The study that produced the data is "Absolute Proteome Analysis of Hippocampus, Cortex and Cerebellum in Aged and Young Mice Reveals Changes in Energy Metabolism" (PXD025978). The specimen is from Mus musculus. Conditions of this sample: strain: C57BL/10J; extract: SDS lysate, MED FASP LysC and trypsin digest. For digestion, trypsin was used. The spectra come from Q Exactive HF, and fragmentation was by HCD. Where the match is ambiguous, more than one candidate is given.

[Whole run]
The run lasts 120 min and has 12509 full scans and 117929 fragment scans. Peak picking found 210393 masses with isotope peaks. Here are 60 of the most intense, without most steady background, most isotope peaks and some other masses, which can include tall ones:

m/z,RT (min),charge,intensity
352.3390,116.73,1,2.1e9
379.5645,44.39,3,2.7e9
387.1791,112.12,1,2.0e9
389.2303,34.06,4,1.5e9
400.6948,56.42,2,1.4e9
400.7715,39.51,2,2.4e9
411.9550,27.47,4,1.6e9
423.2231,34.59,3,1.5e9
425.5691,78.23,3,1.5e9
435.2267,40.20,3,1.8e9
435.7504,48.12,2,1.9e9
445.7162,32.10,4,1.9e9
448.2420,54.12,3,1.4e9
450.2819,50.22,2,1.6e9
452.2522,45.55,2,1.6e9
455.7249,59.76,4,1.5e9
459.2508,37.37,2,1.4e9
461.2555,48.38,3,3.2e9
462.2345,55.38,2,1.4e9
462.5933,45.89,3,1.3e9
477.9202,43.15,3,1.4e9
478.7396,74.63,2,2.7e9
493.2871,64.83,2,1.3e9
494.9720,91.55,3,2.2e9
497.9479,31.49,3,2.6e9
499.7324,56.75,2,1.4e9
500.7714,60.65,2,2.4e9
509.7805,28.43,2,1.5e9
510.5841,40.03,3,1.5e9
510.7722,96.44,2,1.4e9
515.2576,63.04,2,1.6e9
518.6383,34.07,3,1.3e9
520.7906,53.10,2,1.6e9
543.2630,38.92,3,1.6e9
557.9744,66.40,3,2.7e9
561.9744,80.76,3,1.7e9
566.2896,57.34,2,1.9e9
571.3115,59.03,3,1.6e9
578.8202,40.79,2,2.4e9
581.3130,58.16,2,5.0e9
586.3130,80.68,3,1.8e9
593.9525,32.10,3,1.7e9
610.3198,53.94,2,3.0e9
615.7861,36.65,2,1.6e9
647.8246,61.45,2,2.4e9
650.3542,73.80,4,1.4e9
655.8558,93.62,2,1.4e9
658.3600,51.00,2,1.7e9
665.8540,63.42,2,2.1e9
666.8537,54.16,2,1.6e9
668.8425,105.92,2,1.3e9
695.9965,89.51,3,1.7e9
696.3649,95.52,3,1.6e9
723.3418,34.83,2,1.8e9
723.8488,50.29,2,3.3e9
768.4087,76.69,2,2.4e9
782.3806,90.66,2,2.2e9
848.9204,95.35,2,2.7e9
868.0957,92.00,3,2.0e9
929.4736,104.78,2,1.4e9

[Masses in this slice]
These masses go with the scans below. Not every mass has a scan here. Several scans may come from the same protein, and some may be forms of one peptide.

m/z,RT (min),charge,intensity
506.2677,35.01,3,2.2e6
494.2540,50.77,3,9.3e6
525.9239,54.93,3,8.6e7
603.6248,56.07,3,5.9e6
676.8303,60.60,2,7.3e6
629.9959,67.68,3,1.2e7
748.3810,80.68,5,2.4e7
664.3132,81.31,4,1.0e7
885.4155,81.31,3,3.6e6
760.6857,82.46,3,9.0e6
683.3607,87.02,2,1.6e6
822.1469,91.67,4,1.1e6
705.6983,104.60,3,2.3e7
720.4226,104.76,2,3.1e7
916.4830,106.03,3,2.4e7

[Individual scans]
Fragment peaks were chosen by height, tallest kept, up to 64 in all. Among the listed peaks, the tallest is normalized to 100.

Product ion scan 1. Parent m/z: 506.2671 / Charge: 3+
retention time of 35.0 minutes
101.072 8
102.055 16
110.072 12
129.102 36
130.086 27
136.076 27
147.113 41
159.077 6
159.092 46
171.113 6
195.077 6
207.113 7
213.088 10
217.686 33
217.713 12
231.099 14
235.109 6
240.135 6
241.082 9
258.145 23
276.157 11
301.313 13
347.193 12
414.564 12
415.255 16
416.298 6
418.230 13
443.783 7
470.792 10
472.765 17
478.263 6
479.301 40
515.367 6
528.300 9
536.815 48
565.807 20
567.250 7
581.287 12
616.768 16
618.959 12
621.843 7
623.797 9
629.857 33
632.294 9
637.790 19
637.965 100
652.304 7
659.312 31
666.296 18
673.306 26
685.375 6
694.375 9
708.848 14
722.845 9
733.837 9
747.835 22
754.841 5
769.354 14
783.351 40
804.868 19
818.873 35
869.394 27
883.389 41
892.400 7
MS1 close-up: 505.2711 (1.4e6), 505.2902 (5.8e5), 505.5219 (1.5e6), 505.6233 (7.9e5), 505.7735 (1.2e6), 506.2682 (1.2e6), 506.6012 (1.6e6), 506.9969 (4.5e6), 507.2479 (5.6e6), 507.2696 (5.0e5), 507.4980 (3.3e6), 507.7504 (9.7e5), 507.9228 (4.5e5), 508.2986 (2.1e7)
Peptide: EEWDARQSVIRK
Conf.: 99%
Assignments: imm. Q 101.072, a1 102.055, y1-H2O 129.102, y1-NH3 130.086, y1 147.113, imm. W 159.092, a2 231.099, b2-H2O 241.082, y3 416.298, y7++ 443.783, y8-NH3++ 470.792, y8++ 479.301, y4 515.367, y9-NH3++ 528.300, y9++ 536.815, y10++ 629.857, y11-H2O++ 685.375, y11++ 694.375

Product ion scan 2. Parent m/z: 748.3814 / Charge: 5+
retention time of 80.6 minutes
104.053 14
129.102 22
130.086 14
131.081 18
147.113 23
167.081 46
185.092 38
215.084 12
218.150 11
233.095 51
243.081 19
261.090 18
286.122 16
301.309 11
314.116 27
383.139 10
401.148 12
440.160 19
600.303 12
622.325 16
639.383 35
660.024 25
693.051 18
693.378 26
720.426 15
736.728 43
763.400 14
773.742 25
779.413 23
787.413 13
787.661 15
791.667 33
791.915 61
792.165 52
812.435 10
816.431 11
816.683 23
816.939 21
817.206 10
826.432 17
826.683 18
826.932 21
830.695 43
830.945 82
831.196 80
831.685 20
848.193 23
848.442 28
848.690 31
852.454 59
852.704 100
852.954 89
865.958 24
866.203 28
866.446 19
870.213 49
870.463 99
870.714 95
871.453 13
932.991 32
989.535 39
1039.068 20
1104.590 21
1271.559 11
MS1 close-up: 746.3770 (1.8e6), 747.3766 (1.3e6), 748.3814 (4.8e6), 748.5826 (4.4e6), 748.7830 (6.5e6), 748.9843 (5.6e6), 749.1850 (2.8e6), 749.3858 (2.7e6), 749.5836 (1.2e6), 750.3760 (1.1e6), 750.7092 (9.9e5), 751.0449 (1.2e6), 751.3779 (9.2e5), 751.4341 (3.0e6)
Peptide: unidentified

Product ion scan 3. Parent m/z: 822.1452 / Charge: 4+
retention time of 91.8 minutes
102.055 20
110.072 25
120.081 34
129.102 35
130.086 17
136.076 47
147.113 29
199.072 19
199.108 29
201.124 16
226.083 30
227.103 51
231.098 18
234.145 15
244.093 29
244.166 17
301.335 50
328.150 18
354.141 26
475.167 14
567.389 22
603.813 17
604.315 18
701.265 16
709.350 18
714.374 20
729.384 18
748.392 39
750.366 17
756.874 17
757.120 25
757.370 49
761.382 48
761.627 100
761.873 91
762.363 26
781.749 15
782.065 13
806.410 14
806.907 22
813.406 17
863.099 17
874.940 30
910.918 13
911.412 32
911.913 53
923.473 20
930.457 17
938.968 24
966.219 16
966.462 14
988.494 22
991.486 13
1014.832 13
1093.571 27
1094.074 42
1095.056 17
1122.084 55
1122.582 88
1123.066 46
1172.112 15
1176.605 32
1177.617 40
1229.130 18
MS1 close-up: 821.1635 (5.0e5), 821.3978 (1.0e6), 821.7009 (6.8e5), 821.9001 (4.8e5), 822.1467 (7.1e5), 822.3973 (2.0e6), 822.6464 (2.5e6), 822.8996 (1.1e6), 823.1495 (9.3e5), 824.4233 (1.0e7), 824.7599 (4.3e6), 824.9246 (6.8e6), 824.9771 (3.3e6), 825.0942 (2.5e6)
Peptide: ENPETEEDVGPIVQHIYELRNNGPSSFSK
Conf.: 90%
Assignments: a1 102.055, imm. H 110.072, imm. F 120.081, y1-H2O 129.102, y1-NH3 130.086, imm. Y 136.076, y1 147.113, b2-H2O 226.083, y2 234.145, b2 244.093, int PET 328.150, int TEED 475.167, y11++ 603.813, y11++ iso1 604.315, int PETEED 701.265, y7 709.350, y19+++ 729.384, y20+++ 748.392, y14++ 806.410, y14++ iso1 806.907, y15++ 874.940, y16-NH3++ 930.457, y16++ 938.968, y17++ 988.494, y27+++ 1014.832, y19++ 1093.571, y19++ iso1 1094.074, y20++ 1122.084, y20++ iso1 1122.582, y22++ 1229.130

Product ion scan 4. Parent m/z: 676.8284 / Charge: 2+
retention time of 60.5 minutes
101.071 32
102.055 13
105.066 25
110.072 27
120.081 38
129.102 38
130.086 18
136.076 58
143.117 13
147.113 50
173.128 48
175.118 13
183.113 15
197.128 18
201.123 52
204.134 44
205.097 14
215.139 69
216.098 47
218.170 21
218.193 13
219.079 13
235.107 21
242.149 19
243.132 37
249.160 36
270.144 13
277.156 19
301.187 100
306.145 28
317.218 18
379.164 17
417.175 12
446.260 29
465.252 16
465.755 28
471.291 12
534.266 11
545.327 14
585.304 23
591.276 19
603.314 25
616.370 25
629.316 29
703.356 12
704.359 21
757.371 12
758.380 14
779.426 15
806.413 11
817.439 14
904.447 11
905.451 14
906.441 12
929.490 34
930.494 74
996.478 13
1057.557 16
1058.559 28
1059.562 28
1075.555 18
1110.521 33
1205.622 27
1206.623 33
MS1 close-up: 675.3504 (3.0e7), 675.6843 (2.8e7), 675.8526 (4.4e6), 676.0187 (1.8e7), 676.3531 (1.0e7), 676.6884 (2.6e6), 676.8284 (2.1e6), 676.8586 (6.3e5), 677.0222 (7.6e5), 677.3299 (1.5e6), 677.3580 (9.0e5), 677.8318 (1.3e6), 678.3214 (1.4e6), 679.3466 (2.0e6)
Peptide: IENCNYAVELGK
Conf.: 50%
Runners-up: LENCNYAVELGK (confidence 50%)
Assignments, assuming the first: imm. E 102.055, y1-H2O 129.102, y1-NH3 130.086, imm. Y 136.076, y1 147.113, y2 204.134, a2 215.139, b2 243.132, y3 317.218, y4 446.260, y5 545.327, y6 616.370, y7 779.426, y9 996.478, y10 1110.521

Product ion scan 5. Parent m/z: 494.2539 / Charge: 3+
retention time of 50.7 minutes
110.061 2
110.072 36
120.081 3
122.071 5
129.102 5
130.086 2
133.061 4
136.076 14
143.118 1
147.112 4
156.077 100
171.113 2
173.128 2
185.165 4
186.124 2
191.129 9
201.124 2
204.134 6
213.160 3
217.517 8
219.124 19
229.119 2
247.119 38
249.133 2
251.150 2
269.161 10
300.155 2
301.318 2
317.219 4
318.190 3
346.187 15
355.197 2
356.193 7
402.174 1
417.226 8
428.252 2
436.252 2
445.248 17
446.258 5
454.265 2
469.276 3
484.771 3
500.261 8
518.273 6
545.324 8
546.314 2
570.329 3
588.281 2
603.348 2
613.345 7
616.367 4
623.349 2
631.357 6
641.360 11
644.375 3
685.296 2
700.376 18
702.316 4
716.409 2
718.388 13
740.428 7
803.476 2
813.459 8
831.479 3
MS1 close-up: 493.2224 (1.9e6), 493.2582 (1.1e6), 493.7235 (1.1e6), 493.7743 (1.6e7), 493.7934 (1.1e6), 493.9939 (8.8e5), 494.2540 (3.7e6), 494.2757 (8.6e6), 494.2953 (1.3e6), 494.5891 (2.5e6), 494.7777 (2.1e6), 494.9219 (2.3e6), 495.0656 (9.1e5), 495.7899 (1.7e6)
Peptide: KIENCNYAVELGK
Conf.: 45%
Runners-up: KLENCNYAVELGK (confidence 45%)
Assignments, assuming the first: y1-H2O 129.102, y1-NH3 130.086, imm. Y 136.076, y1 147.112, y2-H2O 186.124, y2 204.134, y3 317.219, y4-H2O 428.252, y4 446.258, y5 545.324, b5 588.281, y6 616.367, b6-NH3 685.296, b6 702.316

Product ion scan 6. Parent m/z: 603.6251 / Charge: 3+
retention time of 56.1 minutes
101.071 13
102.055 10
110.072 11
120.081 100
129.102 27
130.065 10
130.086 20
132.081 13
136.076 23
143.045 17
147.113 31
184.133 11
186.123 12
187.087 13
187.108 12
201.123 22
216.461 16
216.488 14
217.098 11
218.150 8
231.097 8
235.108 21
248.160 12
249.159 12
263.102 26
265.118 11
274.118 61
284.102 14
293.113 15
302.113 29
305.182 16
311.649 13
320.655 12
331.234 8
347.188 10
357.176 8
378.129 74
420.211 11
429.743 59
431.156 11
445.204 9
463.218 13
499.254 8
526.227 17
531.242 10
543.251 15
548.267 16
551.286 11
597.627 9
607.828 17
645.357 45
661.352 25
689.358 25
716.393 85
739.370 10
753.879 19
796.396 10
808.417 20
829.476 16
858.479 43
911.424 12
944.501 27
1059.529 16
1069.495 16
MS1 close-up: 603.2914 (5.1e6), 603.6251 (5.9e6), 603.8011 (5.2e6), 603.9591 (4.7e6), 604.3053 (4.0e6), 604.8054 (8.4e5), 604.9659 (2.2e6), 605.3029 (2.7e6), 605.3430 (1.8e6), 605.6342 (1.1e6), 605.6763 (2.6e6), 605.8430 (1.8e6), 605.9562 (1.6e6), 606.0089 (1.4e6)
Peptide: QEREPVGTCFLQDGTK selected as M+1
Conf.: 99%
Assignments: a1 101.071, imm. E 102.055, imm. F 120.081, y1-H2O 129.102, y1-NH3 130.086, y1 147.113, y2 248.160, y3 305.182, b5-H2O++ 311.649, b5++ 320.655, int LQD 357.176, y4 420.211, b4-NH3 526.227, y5-NH3 531.242, b4 543.251, y5 548.267, y6 661.352, b6 739.370, b7 796.396, y7 808.417, y8 911.424, y10 1069.495

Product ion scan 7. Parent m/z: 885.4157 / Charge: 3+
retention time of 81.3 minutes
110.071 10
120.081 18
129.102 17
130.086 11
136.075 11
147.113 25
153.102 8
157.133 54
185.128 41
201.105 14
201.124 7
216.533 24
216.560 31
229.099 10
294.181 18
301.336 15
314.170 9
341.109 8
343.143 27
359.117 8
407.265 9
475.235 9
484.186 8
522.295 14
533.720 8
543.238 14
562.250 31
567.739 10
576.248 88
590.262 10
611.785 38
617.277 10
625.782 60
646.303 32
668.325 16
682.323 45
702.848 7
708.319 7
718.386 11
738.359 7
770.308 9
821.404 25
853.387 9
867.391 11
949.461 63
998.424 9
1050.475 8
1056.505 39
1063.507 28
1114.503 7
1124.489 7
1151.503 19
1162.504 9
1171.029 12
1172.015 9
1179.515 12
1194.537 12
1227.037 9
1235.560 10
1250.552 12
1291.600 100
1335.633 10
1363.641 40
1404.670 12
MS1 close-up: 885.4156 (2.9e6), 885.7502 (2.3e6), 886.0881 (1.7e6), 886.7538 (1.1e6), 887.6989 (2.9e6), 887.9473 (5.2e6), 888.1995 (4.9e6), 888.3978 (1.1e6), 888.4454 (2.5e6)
Peptide: ALENDPDCRHVIPMNPNTDDLFK
Conf.: 99%
Assignments: imm. H 110.071, imm. F 120.081, y1-H2O 129.102, y1-NH3 130.086, y1 147.113, a2 157.133, b2 185.128, int PM-CO 201.105, int PM 229.099, y2 294.181, b3 314.170, int END-H2O 341.109, int PMN 343.143, int END 359.117, y3 407.265, y8++ 475.235, y4 522.295, b5 543.238, b10-NH3++ 567.739, b10++ 576.248, b11-NH3++ 617.277, b11++ 625.782, y11++ 646.303, b12++ 682.323, y12++ 702.848, y6 738.359, b15++ 853.387, y8 949.461, y18++ 1056.505, y9 1063.507, b20++ 1124.489, b10 1151.503, y20++ 1171.029, b21-H2O++ 1172.015, y10 1194.537, y21-NH3++ 1227.037, y21++ 1235.560, b11 1250.552, y11 1291.600, b12 1363.641, y12 1404.670

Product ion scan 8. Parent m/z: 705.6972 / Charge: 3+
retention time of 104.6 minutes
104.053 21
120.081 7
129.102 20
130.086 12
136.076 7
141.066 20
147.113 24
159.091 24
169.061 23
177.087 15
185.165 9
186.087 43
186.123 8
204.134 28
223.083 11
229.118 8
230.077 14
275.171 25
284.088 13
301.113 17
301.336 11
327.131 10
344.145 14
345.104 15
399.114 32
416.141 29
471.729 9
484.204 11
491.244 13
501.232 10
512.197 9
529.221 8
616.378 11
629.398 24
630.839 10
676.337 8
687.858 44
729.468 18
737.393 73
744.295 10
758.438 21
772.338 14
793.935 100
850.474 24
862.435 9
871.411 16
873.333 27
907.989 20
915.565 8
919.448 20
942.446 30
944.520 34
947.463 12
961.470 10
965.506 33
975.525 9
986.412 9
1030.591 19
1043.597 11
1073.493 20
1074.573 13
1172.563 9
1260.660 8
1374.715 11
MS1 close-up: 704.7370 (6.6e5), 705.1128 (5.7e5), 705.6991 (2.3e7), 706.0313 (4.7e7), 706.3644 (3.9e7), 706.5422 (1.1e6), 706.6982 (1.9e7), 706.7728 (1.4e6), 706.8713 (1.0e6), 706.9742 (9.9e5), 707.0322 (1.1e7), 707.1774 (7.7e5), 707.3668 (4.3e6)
Peptide: ANDDIIVNWVNRTLSEAGK
Conf.: 99%
Assignments: y1-H2O 129.102, y1-NH3 130.086, y1 147.113, imm. W 159.091, b2-NH3 169.061, b2 186.087, y2-H2O 186.123, y2 204.134, int DI 229.118, int ND 230.077, y3 275.171, b3-NH3 284.088, b3 301.113, int DDI 344.145, int NDD 345.104, b4-NH3 399.114, b4 416.141, y5 491.244, a5 501.232, b5-NH3 512.197, b5 529.221, y11++ 630.839, y12++ 687.858, y13++ 737.393, y14++ 793.935, y15++ 850.474, y16++ 907.989, y17++ 965.506, y9 975.525, y11 1260.660, y12 1374.715

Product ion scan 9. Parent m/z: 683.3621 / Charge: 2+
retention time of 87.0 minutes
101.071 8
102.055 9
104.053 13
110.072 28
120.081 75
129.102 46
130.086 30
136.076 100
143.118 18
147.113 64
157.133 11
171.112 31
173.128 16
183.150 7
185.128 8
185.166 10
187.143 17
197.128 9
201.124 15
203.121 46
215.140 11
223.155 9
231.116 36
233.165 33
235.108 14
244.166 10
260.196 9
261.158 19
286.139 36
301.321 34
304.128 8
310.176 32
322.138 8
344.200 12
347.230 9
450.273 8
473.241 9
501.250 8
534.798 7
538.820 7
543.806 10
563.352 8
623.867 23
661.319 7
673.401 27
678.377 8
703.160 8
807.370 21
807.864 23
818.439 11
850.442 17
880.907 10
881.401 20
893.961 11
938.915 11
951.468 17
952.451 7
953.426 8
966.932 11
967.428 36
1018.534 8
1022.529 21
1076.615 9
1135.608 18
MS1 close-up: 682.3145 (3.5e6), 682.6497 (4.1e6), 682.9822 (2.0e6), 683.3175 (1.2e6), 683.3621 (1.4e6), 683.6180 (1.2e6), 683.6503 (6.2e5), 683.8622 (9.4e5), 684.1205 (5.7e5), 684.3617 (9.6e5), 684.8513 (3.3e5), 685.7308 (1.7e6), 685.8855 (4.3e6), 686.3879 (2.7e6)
Peptide: MVLATGDDLGFVK
Conf.: 90%
Assignments: imm. M 104.053, imm. F 120.081, y1-H2O 129.102, y1-NH3 130.086, y1 147.113, a2 203.121, b2 231.116, int DLG 286.139, b3 344.200, y4 450.273, y5 563.352, y6 678.377, y8 850.442, y9 951.468, y10 1022.529, y11 1135.608

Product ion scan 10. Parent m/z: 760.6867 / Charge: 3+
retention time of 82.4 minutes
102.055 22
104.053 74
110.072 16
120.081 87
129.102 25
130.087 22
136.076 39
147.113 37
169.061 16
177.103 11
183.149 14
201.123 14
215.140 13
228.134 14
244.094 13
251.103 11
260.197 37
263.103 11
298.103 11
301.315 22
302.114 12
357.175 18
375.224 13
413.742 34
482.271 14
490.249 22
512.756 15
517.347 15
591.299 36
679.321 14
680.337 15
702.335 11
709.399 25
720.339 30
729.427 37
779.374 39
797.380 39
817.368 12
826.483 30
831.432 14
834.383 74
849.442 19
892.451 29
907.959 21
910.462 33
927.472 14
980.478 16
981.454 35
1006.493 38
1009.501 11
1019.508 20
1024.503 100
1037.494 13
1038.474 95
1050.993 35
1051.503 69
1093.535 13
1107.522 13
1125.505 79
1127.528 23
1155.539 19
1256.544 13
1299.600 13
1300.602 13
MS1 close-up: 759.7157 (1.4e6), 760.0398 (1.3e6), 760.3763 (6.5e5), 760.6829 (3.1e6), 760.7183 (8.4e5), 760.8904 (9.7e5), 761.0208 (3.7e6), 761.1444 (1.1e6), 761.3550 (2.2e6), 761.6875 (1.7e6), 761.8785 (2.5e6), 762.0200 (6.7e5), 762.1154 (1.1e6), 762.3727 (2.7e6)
Peptide: EGEPRIDINMSGFNETDDLK
Conf.: 99%
Assignments: a1 102.055, imm. M 104.053, imm. F 120.081, y1-H2O 129.102, y1-NH3 130.087, y1 147.113, b2-H2O 169.061, int IN 228.134, int NE 244.094, y2 260.197, b3-H2O 298.103, y3 375.224, int PRID 482.271, y4 490.249, b9++ 512.756, y5 591.299, y6-H2O 702.335, int PRIDIN 709.399, y6 720.339, b7-H2O 779.374, b7 797.380, y7 834.383, b8-H2O 892.451, b8 910.462, y8 981.454, b9-H2O 1006.493, b9 1024.503, y9 1038.474, y10 1125.505, b10 1155.539, y11 1256.544, b12 1299.600, b12 iso1 1300.602

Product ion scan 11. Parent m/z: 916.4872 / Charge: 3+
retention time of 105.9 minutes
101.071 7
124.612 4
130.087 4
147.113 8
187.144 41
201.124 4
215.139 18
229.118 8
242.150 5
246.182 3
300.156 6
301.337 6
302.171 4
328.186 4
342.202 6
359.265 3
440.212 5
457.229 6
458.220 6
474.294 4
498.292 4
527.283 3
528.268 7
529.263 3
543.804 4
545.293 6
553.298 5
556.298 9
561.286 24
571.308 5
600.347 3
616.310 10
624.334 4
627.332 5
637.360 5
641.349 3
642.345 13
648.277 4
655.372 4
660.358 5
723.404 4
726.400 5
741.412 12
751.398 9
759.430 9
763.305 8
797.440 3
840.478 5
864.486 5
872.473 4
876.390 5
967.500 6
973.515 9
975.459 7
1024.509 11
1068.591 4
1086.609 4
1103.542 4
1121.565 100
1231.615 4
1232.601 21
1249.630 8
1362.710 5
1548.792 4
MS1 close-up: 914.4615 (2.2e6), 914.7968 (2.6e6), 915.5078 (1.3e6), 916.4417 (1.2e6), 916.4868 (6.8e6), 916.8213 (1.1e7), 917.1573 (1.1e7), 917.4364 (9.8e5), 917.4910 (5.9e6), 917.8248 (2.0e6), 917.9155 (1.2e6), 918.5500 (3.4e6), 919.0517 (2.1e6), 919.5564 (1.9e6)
Peptide: TISSSLAVVDLIDAIQPGCINYDLVK
Conf.: 99%
Assignments: imm. Q 101.071, y1-NH3 130.087, y1 147.113, a2 187.144, int IS 201.124, b2 215.139, int DL 229.118, int IQ 242.150, y2 246.182, int IDA 300.156, b3 302.171, int VDL 328.186, int DLI 342.202, y3 359.265, int DLID 457.229, b5-H2O 458.220, y4 474.294, y10++ 561.286, b6-H2O 571.308, y11-H2O++ 616.310, y5 637.360, b7-H2O 642.345, int PGCINY 648.277, b7 660.358, b8-H2O 741.412, y6 751.398, b8 759.430, b9-H2O 840.478, y7 864.486, y8 967.500, b10 973.515, y9 1024.509, b11-H2O 1068.591, b11 1086.609, y10-H2O 1103.542, y10 1121.565, y11-H2O 1231.615, y11-NH3 1232.601, y11 1249.630, y12 1362.710, y14 1548.792

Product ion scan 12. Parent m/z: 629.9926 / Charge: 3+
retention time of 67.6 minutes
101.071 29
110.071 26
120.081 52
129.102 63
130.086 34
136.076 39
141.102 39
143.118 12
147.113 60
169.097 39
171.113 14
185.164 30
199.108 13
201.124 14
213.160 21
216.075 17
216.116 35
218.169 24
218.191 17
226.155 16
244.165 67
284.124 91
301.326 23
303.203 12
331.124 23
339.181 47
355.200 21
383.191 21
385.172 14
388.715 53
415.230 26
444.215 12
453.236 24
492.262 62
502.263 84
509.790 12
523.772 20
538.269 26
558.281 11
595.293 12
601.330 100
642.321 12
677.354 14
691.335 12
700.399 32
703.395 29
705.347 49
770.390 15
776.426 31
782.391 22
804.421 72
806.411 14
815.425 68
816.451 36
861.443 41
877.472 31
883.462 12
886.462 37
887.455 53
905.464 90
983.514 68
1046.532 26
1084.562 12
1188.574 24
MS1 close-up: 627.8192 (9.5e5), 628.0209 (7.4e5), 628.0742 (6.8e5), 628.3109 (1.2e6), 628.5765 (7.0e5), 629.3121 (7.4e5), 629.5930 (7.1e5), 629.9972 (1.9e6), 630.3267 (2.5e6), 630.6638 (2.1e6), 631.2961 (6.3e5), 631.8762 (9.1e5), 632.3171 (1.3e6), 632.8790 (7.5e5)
Peptide: LGCRQFVTPADVVSGNPK
Conf.: 90%
Assignments: imm. Q 101.071, imm. F 120.081, y1-H2O 129.102, y1-NH3 130.086, int PA-CO 141.102, a2 143.118, y1 147.113, int PA 169.097, b2 171.113, int TP 199.108, int VT 201.124, y2-H2O 226.155, y2 244.165, int PAD 284.124, int PADV 383.191, int TPAD 385.172, y4 415.230, b8++ 453.236, y10++ 492.262, y5 502.263, b5 558.281, y6 601.330, a6 677.354, y7 700.399, b6 705.347, a7 776.426, b7 804.421, y8 815.425, a8 877.472, y9 886.462, b8-H2O 887.455, b8 905.464, y10 983.514, y11 1084.562, b11 1188.574

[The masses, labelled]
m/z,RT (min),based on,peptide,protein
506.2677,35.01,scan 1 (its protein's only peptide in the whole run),EEWDARQSVIRK,Arl6ip4 (rests on one peptide)
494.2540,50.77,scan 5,KIENCNYAVELGK (I or L uncertain),Pls3 (or a close relative)
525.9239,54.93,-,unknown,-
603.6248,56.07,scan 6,QEREPVGTCFLQDGTK selected as M+1,Itgav
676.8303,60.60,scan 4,IENCNYAVELGK (I or L uncertain),Pls3 (or a close relative)
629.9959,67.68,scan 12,LGCRQFVTPADVVSGNPK,Pls3 (or a close relative)
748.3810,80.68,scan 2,unknown,-
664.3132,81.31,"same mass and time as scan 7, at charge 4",ALENDPDCRHVIPMNPNTDDLFK,Pls3
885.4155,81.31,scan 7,ALENDPDCRHVIPMNPNTDDLFK,Pls3
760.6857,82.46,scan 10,EGEPRIDINMSGFNETDDLK,Pls3
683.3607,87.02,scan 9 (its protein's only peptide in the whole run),MVLATGDDLGFVK,Eml5 (rests on one peptide)
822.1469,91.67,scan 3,ENPETEEDVGPIVQHIYELRNNGPSSFSK,Itgav
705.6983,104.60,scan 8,ANDDIIVNWVNRTLSEAGK,Pls3
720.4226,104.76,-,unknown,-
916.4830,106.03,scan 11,TISSSLAVVDLIDAIQPGCINYDLVK,Pls3

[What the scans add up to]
- Scans 3 and 6: 2 peptides of Integrin alpha-V (Itgav, P43406). These scans cover residues 150-165 and 794-822 of its 1044 residues.
- Scans 4, 5, 7, 8, 10, 11 and 12: 7 peptides of Plastin-3 (Pls3, Q99K51). These scans cover residues 136-158, 316-335, 347-364, 459-471, 519-537 and 548-573 of its 630 residues. 3 of the peptides could also come from a close relative.